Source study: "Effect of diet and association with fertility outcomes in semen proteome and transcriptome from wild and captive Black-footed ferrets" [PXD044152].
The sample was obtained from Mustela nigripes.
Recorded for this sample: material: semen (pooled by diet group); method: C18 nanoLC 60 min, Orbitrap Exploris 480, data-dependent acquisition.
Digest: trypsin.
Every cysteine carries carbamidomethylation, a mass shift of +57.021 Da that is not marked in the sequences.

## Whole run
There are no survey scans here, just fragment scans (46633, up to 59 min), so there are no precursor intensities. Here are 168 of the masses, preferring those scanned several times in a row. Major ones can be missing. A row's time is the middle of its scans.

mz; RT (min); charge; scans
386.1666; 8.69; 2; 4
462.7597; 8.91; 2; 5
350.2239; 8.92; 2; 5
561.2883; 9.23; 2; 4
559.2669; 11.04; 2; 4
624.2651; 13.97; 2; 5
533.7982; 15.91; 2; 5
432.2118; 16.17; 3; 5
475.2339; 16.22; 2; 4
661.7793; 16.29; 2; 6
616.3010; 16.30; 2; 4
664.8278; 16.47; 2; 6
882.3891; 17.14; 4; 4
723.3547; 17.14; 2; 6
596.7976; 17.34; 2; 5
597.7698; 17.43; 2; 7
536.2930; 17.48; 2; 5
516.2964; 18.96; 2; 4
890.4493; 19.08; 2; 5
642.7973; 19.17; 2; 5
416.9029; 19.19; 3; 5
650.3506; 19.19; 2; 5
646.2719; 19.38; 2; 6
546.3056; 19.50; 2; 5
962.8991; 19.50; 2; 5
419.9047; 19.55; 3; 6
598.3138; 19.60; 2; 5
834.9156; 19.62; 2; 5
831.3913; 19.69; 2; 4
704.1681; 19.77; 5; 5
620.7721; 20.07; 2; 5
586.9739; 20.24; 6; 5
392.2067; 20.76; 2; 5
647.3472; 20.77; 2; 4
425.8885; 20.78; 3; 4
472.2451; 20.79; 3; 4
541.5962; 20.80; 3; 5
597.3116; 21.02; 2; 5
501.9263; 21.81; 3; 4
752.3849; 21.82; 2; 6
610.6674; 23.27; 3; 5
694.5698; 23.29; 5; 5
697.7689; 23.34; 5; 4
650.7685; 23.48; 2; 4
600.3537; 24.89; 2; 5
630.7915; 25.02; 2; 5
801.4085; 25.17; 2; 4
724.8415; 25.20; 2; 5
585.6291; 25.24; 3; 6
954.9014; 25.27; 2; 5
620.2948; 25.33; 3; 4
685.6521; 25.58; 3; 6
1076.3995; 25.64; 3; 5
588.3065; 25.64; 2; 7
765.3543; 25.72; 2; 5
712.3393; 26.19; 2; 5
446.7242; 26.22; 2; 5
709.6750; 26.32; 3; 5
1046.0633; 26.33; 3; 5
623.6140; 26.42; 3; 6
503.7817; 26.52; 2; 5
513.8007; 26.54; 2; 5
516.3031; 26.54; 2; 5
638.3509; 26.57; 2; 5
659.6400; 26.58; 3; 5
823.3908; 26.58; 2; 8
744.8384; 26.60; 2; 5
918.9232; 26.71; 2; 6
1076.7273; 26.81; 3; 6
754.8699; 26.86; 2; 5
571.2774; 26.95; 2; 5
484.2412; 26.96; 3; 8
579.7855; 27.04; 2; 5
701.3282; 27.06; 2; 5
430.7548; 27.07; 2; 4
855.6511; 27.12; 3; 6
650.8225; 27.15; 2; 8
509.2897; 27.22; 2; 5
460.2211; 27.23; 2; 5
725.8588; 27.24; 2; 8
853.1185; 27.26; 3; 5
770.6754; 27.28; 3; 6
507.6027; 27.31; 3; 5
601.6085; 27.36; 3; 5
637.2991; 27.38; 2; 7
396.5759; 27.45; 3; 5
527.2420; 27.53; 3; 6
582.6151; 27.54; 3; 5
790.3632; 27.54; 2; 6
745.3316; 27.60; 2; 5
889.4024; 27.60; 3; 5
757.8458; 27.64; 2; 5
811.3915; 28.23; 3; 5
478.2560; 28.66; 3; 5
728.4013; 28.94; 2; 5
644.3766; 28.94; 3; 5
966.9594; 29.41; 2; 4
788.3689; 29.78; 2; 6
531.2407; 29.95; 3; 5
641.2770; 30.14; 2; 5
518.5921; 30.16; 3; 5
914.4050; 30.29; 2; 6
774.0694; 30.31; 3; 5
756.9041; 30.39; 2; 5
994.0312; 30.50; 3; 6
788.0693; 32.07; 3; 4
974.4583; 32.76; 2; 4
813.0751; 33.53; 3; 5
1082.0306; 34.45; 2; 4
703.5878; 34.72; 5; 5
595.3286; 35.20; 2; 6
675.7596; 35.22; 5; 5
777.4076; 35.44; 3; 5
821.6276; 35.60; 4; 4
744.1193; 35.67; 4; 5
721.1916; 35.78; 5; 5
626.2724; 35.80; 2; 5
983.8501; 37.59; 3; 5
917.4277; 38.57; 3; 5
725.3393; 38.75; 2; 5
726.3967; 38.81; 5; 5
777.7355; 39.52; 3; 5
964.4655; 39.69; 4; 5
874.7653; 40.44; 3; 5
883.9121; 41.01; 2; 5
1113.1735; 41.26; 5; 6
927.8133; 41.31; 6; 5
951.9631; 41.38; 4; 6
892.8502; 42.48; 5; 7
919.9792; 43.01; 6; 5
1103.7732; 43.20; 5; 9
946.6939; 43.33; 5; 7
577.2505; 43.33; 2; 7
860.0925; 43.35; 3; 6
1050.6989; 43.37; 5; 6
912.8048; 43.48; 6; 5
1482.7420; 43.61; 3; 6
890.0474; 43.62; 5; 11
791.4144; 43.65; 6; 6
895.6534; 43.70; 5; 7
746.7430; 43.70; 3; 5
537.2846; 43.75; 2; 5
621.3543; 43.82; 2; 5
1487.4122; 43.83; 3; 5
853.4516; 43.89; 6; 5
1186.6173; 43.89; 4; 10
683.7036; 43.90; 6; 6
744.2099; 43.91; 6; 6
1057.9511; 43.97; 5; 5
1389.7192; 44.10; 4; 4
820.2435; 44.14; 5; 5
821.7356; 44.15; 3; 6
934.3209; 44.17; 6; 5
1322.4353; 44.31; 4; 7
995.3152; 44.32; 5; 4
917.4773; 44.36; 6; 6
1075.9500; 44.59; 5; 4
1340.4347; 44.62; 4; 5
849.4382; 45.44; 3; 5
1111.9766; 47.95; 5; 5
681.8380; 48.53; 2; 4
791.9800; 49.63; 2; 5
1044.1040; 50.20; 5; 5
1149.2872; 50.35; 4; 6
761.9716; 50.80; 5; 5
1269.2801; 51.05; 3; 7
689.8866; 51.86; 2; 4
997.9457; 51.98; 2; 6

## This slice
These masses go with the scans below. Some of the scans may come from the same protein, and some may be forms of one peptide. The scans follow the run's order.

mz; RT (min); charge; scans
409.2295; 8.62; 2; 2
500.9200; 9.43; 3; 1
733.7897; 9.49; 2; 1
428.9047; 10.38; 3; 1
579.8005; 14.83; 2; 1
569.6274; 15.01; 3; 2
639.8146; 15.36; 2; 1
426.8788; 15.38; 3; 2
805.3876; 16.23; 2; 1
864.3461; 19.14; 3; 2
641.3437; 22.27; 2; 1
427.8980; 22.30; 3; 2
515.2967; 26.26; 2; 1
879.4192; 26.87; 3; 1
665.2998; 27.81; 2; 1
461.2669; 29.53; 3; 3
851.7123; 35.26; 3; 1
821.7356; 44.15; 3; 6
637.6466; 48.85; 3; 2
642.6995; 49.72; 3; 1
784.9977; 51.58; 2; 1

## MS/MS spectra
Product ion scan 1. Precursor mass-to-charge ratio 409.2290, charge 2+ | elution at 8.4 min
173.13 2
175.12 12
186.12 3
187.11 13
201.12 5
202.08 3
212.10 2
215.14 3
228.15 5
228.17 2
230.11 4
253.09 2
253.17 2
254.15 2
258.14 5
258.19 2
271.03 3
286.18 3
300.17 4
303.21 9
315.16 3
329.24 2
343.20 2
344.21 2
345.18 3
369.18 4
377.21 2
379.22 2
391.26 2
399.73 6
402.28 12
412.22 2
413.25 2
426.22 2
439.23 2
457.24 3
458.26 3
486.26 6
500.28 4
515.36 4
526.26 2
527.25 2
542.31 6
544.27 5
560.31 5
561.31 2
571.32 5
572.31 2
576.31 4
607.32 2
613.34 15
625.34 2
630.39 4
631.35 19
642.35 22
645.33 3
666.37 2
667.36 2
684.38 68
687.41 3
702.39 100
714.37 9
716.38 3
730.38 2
Fragment matches: no ion series assigned
Rank 1: no confident match

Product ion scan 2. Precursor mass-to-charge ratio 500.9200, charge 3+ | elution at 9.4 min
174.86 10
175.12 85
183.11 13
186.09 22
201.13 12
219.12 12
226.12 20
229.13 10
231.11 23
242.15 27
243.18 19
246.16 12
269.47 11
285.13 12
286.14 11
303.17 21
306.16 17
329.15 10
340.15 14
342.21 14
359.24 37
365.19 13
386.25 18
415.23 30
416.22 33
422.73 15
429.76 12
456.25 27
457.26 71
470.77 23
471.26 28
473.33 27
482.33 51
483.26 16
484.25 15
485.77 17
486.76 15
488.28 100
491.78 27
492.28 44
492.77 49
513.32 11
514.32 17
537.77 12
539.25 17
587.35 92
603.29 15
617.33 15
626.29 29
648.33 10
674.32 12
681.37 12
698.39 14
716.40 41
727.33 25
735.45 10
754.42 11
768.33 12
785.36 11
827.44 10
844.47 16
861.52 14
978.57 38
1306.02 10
Fragment matches: y1 +R 175.12, y2 +A 246.16, y3 +I 359.24, y4 +E 488.28, y5 +V 587.35, y6 +E 716.40, y7^2+ +Q 422.73, b2 +AN 186.09, b7^2+ 329.15, b8 +Q 785.36, y2-NH3 229.13, y3-NH3 342.21, y4-NH3 471.26, y6-H2O 698.39, b8-NH3 768.33
Rank 1: ANKDGGNQEVEIAR
Confidence: almost certain, 99%

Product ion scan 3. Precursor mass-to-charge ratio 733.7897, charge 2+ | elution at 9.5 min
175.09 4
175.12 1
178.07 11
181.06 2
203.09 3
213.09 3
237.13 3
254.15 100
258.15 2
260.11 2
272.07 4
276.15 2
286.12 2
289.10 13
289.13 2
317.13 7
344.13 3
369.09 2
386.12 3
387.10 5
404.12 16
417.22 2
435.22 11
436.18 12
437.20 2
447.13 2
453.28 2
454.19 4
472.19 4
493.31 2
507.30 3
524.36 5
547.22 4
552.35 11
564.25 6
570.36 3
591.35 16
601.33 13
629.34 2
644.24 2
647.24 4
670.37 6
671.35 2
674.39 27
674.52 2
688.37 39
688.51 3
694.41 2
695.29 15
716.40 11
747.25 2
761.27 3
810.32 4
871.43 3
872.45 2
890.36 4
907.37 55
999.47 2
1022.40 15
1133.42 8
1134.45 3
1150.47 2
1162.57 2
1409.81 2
Fragment matches: y2 +EK 276.15, y3 +C 436.18, y4 +Q 564.25, y5 +M 695.29, y6 +D 810.32, y7 +P 907.37, y7^2+ 454.19, y8 +D 1022.40, y9 +Q 1150.47, b3 +GVC 317.13, y2-H2O 258.15, y4-NH3 547.22, y7-NH3 890.36, y9-NH3 1133.42, y10-NH3^2+ 647.24, a3 289.13, internal-PDM 344.13, internal-CQD 404.12, internal-PDMQ 472.19, internal-PDMQCE 761.27
Rank 1: GVCQDPDMQCEK
Confidence: almost certain, 99%

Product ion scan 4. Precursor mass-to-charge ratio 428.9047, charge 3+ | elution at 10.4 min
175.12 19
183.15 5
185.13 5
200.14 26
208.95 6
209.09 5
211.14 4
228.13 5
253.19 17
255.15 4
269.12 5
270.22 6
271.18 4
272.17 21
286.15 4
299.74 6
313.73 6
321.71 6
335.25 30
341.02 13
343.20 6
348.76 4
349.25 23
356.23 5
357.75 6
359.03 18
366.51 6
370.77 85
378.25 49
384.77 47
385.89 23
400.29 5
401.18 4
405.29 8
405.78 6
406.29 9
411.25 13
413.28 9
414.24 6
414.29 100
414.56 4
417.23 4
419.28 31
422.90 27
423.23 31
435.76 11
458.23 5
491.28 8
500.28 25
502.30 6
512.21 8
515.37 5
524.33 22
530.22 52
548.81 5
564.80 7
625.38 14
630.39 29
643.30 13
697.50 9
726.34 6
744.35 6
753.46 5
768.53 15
Fragment matches: y1 +R 175.12, y2 +P 272.17, y4^2+ +LR 271.18, y5^2+ +T 321.71, y6^2+ +L 378.25, y7^2+ +D 435.76, y8^2+ +E 500.28, y9^3+ +R 385.89, b2 +ER 286.15, b4 +ED 530.22, b5 +L 643.30, b6 +T 744.35, y2-NH3 255.15, y3-NH3 411.25, y4-NH3 524.33, y5-NH3 625.38, y8-H2O^2+ 491.28, b2-NH3 269.12, b4-H2O 512.21, b6-H2O 726.34, p-H2O^3+ 422.90, internal-RED 401.18, p-H2O^3+ 13C 423.23
Rank 1: EREDLTLRPR
Confidence: almost certain, 99%

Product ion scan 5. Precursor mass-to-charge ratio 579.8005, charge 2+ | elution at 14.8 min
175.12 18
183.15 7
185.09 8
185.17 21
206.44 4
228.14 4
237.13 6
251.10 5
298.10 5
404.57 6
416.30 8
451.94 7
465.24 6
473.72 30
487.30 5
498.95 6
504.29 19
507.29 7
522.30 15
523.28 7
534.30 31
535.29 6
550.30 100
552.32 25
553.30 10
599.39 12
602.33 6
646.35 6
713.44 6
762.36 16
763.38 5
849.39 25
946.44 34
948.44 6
Fragment matches: y1 +R 175.12, y4 +LAQ 487.30, y5 +D 602.33, y6 +C 762.36, y7 +S 849.39, y8 +P 946.44, y8^2+ 473.72, a2 185.17
Rank 1: VLPSCDLAQR
Confidence: almost certain, 99%

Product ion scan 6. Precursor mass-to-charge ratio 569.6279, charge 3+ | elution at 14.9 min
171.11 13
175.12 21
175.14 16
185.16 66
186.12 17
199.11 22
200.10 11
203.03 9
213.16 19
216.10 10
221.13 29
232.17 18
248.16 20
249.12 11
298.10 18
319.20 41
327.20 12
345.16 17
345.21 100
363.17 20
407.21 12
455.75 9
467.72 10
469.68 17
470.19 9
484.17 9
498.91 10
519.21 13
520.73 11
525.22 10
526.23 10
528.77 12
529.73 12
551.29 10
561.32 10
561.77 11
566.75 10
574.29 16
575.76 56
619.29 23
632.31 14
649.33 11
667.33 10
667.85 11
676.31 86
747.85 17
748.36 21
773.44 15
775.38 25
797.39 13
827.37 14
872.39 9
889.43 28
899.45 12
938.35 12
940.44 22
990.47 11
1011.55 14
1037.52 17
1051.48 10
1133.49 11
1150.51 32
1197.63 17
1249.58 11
Fragment matches: y2 +TK 248.16, y3 +P 345.21, y7 773.44, y8^2+ +H 455.75, y9 +T 1011.55, y10 +W 1197.63, y11^2+ +H 667.85, y12^2+ +C 747.85, y12^3+ 498.91, b2 +IV 213.16, b6 797.39, b7^2+ +H 467.72, b9 +SE 1150.51, b9^2+ 575.76, b10^2+ +I 632.31, y3-H2O 327.20, b9-H2O^2+ 566.75, a2 185.16, y12^2+ 13C 748.36
Rank 1: IVCHWTHSEIVPTK
Confidence: almost certain, 99%

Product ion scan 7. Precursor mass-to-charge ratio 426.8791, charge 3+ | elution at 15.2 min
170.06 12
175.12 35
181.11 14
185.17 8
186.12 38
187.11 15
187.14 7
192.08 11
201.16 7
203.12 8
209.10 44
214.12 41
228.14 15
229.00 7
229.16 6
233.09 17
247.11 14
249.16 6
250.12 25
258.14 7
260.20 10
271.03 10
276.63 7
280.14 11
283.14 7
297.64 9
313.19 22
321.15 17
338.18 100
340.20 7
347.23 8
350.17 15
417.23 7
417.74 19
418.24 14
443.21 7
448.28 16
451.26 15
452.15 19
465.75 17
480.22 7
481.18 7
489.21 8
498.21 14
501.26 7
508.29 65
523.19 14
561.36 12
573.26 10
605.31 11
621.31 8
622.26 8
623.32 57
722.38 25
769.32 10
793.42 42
Fragment matches: y1 +R 175.12, y2 +Y 338.18, y3 +L 451.26, y4 +G 508.29, y5 +D 623.32, y6 +V 722.38, y7 +A 793.42, y8^2+ +H 465.75, y9^2+ +A 501.26, y5-H2O 605.31, a2 250.12, a3 321.15, internal-AH-CO 181.11, internal-AH 209.10, internal-AHA 280.14
Rank 1: NYAHAVDGLYR
Confidence: almost certain, 99%

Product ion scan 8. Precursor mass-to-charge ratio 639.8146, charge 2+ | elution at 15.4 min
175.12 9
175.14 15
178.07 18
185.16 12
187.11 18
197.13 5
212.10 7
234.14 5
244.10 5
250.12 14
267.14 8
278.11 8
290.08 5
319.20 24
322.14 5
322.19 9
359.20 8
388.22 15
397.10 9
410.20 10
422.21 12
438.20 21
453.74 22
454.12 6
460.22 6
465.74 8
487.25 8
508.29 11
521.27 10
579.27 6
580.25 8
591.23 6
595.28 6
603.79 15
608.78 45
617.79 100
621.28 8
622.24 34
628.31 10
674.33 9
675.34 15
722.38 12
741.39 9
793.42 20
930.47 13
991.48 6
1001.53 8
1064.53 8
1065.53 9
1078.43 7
Same neutral mass as scan 7, at another charge and at about the same time. Recurring here: scan 7's y1, y4, y6, y7 and y8^2+.
Fragment matches: y1 +R 175.12, y4 +GLY 508.29, y6 +VD 722.38, y7 +A 793.42, y8 +H 930.47, y8^2+ 465.74, y9 +A 1001.53, b2 +NY 278.11, a2 250.12
Rank 1: NYAHAVDGLYR
Confidence: almost certain, 99%

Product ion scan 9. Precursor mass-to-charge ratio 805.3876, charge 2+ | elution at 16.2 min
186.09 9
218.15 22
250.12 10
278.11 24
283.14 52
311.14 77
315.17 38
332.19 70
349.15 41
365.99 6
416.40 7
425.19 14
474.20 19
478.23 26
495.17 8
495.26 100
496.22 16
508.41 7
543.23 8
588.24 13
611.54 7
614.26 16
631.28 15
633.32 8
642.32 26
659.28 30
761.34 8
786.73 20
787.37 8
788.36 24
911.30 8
Fragment matches: no ion series assigned
Rank 1: unknown

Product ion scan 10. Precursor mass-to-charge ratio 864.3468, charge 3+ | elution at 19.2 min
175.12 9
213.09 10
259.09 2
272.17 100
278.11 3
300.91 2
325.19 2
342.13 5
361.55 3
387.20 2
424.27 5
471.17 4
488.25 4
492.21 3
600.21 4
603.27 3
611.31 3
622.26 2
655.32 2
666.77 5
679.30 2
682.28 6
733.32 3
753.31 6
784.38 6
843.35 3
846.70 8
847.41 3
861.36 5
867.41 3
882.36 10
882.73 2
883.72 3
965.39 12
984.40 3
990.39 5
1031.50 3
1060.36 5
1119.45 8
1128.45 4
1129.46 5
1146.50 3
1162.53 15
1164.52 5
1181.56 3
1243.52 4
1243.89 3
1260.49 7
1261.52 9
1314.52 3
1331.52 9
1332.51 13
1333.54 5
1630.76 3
Fragment matches: y1 +R 175.12, y2 +P 272.17, y3 +D 387.20, y4 +T 488.25, y5 +D 603.27, y7 +EE 861.36, y8 +E 990.39, y9 +E 1119.45, y11 +PD 1331.52, b5 682.28, b6 +A 753.31, b7 +E 882.36, b8^2+ +T 492.21, b10 +YN 1260.49, y7-H2O 843.35, b3-H3PO4 325.19, b4-H3PO4 424.27, b7-H3PO4 784.38, b8-H2O 965.39, b9-H2O 1128.45, b10-H3PO4 1162.53, internal-PD 213.09, internal-EE 259.09, internal-YN 278.11, internal-PDE 342.13, internal-PDEE 471.17, internal-PDEEE 600.21, b9-H2O 13C 1129.46, y11 13C 1332.51
Rank 1: RVS[+79.9663]VCAETYNPDEEEEDTDPR
Confidence: almost certain, 99%

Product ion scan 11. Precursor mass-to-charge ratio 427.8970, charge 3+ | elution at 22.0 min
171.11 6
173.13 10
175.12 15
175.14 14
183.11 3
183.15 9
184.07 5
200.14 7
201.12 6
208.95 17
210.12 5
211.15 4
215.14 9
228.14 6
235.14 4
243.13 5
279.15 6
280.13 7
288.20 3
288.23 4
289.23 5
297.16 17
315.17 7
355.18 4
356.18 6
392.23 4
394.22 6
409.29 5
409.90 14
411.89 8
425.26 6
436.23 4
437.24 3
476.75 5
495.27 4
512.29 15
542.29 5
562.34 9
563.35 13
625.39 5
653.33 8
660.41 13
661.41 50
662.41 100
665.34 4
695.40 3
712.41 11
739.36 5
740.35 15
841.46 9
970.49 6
Fragment matches: y1 +R 175.12, y2 +L 288.20, y3 +H 425.26, y4 +S 512.29, y5 +I 625.39, y6 +S 712.41, y7 +E 841.46, y8 +E 970.49, y9^2+ +L 542.29, y10^3+ +P 394.22, y4-NH3 495.27, y8-H2O^2+ 476.75, a2 171.11
Rank 1: TPLEESISHLR
Confidence: almost certain, 99%

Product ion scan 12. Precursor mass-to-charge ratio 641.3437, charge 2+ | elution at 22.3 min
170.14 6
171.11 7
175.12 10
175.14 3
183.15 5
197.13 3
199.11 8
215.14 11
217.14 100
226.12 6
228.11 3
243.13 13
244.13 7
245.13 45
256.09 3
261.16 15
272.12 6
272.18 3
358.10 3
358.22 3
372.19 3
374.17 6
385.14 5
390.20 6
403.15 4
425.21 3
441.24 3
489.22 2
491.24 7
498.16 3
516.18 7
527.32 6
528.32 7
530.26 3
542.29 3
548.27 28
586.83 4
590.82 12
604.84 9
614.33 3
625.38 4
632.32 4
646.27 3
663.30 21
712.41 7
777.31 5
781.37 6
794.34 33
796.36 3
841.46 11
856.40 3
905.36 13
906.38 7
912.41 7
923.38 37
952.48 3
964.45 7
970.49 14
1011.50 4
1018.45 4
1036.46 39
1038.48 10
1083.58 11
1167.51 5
Same neutral mass as scan 11, at another charge and at about the same time. The peaks in common include that scan's y1, y5, y6, y7, y8 and y9^2+.
Fragment matches: y1 +R 175.12, y5 625.38, y6 +S 712.41, y7 +E 841.46, y8 +E 970.49, y9 +L 1083.58, y9^2+ 542.29, y10^2+ +P 590.82, b2 +TP 199.11, b4 +LE 441.24, y8-H2O 952.48, a2 171.11
Rank 1: TPLEESISHLR
Confidence: highly likely, 90%
Likely interfering peptide: LMIEMDGTENK [z=2] - b2 245.13, y2 261.16, b3 358.22, y3 390.20, y4 491.24, y5 548.27, y6 663.30, y7 794.34, y8 923.38, y9 1036.46, y10 1167.51

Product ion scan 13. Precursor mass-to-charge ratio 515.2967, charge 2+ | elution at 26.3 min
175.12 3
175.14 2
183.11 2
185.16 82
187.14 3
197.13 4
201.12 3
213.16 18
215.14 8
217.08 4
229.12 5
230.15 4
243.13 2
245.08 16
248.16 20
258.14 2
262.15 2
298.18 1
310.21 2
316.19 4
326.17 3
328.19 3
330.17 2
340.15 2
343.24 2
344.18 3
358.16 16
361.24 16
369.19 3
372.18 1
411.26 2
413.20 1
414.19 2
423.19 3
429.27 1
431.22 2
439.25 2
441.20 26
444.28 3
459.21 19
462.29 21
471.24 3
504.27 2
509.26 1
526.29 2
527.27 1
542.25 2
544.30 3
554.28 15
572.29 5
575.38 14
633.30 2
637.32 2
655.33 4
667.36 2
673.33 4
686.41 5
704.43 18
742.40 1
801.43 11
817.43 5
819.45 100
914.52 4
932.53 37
Fragment matches: y4 504.27, y5 +E 633.30, y7 +LA 817.43, b2 +VL 213.16, y2-H2O 258.14, a2 185.16
Rank 1: VLLAELDEK
Confidence: highly likely, 85%

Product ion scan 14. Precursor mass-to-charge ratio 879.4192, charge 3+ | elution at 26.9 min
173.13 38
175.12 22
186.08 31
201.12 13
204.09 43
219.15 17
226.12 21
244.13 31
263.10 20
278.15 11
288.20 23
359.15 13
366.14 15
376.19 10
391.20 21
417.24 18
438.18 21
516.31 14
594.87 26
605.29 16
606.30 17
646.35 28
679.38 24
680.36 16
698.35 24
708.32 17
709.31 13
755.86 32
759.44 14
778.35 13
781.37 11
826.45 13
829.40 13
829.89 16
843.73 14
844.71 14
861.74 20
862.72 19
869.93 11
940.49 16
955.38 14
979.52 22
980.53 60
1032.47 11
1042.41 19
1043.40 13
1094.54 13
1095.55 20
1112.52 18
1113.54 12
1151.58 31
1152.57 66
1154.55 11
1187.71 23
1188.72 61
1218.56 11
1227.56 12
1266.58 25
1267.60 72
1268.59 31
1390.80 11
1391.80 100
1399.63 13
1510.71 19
Fragment matches: y1 +R 175.12, y3 +IE 417.24, y4 +V 516.31, y5 +Y 679.38, y6 +F 826.45, y7 +N 940.49, y9 +GD 1112.52, y10 +D 1227.56, y12 +GD 1399.63, y22^2+ 1267.60, b2 +TV 201.12, b7 781.37, b7^2+ 391.20, y9-H2O 1094.54, a2 173.13
Rank 1: TVKADEHVIDQGDDGDNFYVIER selected as M+1
Confidence: highly likely, 95%

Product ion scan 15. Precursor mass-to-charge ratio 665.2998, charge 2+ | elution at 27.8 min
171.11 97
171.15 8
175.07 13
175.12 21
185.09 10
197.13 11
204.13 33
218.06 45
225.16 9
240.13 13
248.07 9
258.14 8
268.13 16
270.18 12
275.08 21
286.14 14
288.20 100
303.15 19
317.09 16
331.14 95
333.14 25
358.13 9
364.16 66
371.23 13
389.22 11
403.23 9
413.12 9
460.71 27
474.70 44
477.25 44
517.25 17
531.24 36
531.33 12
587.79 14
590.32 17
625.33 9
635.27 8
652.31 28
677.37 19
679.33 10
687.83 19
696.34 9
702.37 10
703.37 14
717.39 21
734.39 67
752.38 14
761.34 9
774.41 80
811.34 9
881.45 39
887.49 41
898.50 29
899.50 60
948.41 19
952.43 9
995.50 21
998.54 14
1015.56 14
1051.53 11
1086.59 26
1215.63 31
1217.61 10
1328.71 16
Fragment matches: y2 +GK 204.13, y3 +C 364.16, y4 +L 477.25, y6 +SI 677.37, y7 +G 734.39, y8 +F 881.45, y9 +N 995.50, b2 +SS 175.07, b3-H2O 317.09, internal-GSI-H2O 240.13, internal-GSI 258.14, internal-GSIL 371.23
Rank 1: SSCNFGSILCGK
Confidence: almost certain, 99%
Likely interfering peptide: CGLVPVLAENQK [z=2] - b2 218.06, b3 331.14, y3 389.22, y6 702.37, y8 898.50

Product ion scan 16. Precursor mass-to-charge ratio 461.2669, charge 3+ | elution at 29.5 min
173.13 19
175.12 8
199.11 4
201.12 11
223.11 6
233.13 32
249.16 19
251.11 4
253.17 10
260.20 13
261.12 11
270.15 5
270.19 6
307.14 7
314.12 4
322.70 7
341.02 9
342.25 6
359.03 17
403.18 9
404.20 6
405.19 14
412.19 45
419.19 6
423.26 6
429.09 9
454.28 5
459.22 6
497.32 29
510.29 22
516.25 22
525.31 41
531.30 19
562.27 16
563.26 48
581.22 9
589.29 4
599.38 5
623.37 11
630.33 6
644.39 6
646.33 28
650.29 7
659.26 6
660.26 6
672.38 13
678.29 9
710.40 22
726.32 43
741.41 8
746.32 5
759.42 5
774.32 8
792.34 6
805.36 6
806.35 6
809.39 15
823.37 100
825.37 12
Fragment matches: y2 +IK 260.20, y3 +Y 423.26, y4 +S 510.29, y5 +L 623.37, y6 +S 710.40, b2 +LR 270.19, b4 +PS 454.28, b5 +A 525.31, b6 +F 672.38, b7 +S 759.42, b2-NH3 253.17, b3-H2O^2+ 175.12, b7-H2O 741.41, a5 497.32, a6 644.39
Rank 1: LRPSAFSLSYIK
Confidence: almost certain, 99%

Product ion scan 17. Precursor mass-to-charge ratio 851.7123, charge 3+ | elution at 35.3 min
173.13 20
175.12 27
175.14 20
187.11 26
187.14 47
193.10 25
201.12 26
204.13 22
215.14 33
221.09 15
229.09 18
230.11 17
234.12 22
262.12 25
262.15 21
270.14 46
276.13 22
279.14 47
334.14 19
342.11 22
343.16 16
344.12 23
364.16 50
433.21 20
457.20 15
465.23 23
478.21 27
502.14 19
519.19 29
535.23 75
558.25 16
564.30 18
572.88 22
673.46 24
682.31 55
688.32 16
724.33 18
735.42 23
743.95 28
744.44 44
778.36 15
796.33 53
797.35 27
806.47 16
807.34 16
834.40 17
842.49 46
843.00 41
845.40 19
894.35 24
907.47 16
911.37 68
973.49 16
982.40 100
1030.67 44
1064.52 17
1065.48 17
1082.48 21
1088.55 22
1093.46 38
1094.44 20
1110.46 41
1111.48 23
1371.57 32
Fragment matches: y2 +GK 204.13, y3 +C 364.16, y4 +N 478.21, y5 +G 535.23, y6 +F 682.31, y7 +N 796.33, y8 +D 911.37, y9 +A 982.40, y10 +Q 1110.46, y12 +NF 1371.57, b2 +VS 187.11, b5 +TYL 564.30, b6 +C 724.33, b9 +TQE 1082.48, y8-NH3 894.35, b3-H2O 270.14, b4-H2O 433.21, internal-TQ 230.11, internal-NF-CO 234.12, internal-NF 262.12, internal-FQ 276.13, internal-EVN 343.16, internal-STYL 465.23, internal-CTQE 519.19
Rank 1: VSTYLCTQEVNFQADNFGNCGK selected as M+1
Confidence: almost certain, 99%

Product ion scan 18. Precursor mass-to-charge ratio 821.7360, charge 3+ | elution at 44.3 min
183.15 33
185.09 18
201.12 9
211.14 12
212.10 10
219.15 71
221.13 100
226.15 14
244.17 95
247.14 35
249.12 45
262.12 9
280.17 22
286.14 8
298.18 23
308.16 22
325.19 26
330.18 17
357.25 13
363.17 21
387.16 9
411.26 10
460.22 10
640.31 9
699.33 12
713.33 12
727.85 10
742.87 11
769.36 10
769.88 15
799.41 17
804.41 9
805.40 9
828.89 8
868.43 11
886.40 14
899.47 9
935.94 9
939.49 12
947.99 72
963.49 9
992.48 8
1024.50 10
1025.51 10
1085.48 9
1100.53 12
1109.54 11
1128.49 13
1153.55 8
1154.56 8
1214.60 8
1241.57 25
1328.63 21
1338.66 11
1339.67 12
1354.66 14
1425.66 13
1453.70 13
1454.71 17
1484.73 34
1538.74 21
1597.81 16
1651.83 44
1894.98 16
Fragment matches: no ion series assigned
Rank 1: none found

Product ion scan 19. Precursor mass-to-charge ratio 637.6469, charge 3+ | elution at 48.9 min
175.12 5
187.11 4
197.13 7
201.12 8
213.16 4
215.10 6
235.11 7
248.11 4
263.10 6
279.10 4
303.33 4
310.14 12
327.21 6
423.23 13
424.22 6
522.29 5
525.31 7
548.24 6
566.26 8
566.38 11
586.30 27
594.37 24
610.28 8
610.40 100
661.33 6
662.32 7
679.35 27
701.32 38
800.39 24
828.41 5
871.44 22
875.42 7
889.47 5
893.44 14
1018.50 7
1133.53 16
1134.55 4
Fragment matches: y1 +R 175.12, y3 +FT 423.23, y4 +Y 586.30, y5 +D 701.32, y6 +V 800.39, y7 +A 871.44, y8 +F 1018.50, y9 +D 1133.53, b5 566.26, b6 +L 679.35, b8 +VD 893.44, b5-H2O 548.24, b6-H2O 661.33, b6-NH3 662.32, b8-H2O 875.42, internal-VD-CO 187.11, internal-LV 213.16, internal-VD 215.10, internal-DF-CO 235.11, internal-DF 263.10, internal-DY 279.10, internal-PPD 310.14, internal-PPDLV 522.29
Rank 1: QQPPDLVDFAVDYFTR
Confidence: almost certain, 99%

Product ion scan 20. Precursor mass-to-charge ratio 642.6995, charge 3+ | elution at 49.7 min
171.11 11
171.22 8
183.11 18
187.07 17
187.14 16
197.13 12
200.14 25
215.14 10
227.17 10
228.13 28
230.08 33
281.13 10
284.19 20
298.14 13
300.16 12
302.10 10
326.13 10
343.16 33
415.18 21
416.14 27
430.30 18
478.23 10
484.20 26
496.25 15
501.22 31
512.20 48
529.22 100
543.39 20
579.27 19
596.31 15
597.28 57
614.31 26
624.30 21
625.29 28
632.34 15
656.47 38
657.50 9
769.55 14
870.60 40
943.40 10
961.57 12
Fragment matches: y3^2+ +LIK 187.14, y4 +G 430.30, y5 +L 543.39, y6 +L 656.47, y7 +L 769.55, y8 +T 870.60, b8 943.40
Rank 1: ALQEEQDEITLLLGLIK
Confidence: highly likely, 90%

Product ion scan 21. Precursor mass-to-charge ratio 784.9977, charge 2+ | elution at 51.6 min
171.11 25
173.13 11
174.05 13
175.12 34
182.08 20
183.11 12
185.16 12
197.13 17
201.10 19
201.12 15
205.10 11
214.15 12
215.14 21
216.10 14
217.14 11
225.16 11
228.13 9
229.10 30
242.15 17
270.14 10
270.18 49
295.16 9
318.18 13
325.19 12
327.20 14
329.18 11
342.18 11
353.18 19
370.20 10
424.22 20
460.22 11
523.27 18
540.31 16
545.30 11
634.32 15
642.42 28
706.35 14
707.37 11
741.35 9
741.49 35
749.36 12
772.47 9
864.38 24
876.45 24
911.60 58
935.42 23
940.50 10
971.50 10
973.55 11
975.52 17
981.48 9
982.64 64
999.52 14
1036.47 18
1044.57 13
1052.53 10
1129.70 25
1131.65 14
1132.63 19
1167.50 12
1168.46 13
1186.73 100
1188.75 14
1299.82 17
Fragment matches: y1 +R 175.12, y6 642.42, y7 +V 741.49, y9 +GI 911.60, y10 +A 982.64, y11 +F 1129.70, y12 +G 1186.73, y13 +I 1299.82, b2 +LG 171.11, b3 +V 270.18, internal-AGI 242.15, internal-IGF 318.18, internal-GVIG 327.20
Rank 1: LGVIGFAGIVGLLLAR
Confidence: almost certain, 99%
Likely interfering peptide: ELTNDGELVLTMTADDVVCTR [z=3] - y7 864.38, y8 935.42, y9 1036.47, y10 1167.50

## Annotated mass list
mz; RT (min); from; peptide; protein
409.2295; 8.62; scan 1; unknown; -
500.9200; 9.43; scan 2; ANKDGGNQEVEIAR; PRKAR2A
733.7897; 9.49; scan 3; GVCQDPDMQCEK; A disintegrin and metallopeptidase domain 3 isoform X1 (A0A8U0MXG9)
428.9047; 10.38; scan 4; EREDLTLRPR; OAZ3
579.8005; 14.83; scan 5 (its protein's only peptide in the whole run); VLPSCDLAQR; DHRS1 (rests on one peptide)
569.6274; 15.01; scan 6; IVCHWTHSEIVPTK; A disintegrin and metallopeptidase domain 3 isoform X1 (A0A8U0MXG9)
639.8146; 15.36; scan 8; NYAHAVDGLYR; SLC25A10
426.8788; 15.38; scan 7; NYAHAVDGLYR; SLC25A10
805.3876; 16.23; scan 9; unknown; -
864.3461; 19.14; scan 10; RVS[+79.9663]VCAETYNPDEEEEDTDPR; PRKAR2A
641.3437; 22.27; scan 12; TPLEESISHLR; APOO
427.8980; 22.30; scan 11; TPLEESISHLR; APOO
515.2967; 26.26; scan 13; VLLAELDEK; CCDC63
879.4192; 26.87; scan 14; TVKADEHVIDQGDDGDNFYVIER selected as M+1; PRKAR2A
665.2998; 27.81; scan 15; SSCNFGSILCGK; A disintegrin and metallopeptidase domain 3 isoform X1 (A0A8U0MXG9)
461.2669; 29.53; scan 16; LRPSAFSLSYIK; OAZ3
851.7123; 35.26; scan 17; VSTYLCTQEVNFQADNFGNCGK selected as M+1; A disintegrin and metallopeptidase domain 3 isoform X1 (A0A8U0MXG9)
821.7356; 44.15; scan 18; unknown; -
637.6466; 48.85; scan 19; QQPPDLVDFAVDYFTR; PRKAR2A
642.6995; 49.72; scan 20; ALQEEQDEITLLLGLIK; CCDC63
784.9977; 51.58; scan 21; LGVIGFAGIVGLLLAR; APOO

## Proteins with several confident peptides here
- Scans 2, 10, 14 and 19: 4 peptides of cAMP-dependent protein kinase type II-alpha regulatory subunit (PRKAR2A, A0A8U0S4F5, Mustela putorius). These scans cover residues 24-39, 94-114, 156-178 and 313-326 of its 401 residues.
- Scans 3, 6, 15 and 17: 4 peptides of A disintegrin and metallopeptidase domain 3 isoform X1 (LOC101687247, A0A8U0MXG9, Mustela putorius). These scans cover residues 498-509 and 517-564 of its 744 residues.
- Scans 4 and 16: 2 peptides of Ornithine decarboxylase antizyme 3 (OAZ3, A0A8U0MD08, Mustela putorius). These scans cover residues 6-17 and 61-70 of its 235 residues.
- Scans 11, 12 and 21: 2 peptides of MICOS complex subunit (APOO, A0A8U0SN61, Mustela putorius). These scans cover residues 85-95 and 141-156 of its 225 residues.
- Scans 13 and 20: 2 peptides of Coiled-coil domain-containing protein 63 (CCDC63, A0A8U0SW06, Mustela putorius). These scans cover residues 65-81 and 115-123 of its 563 residues.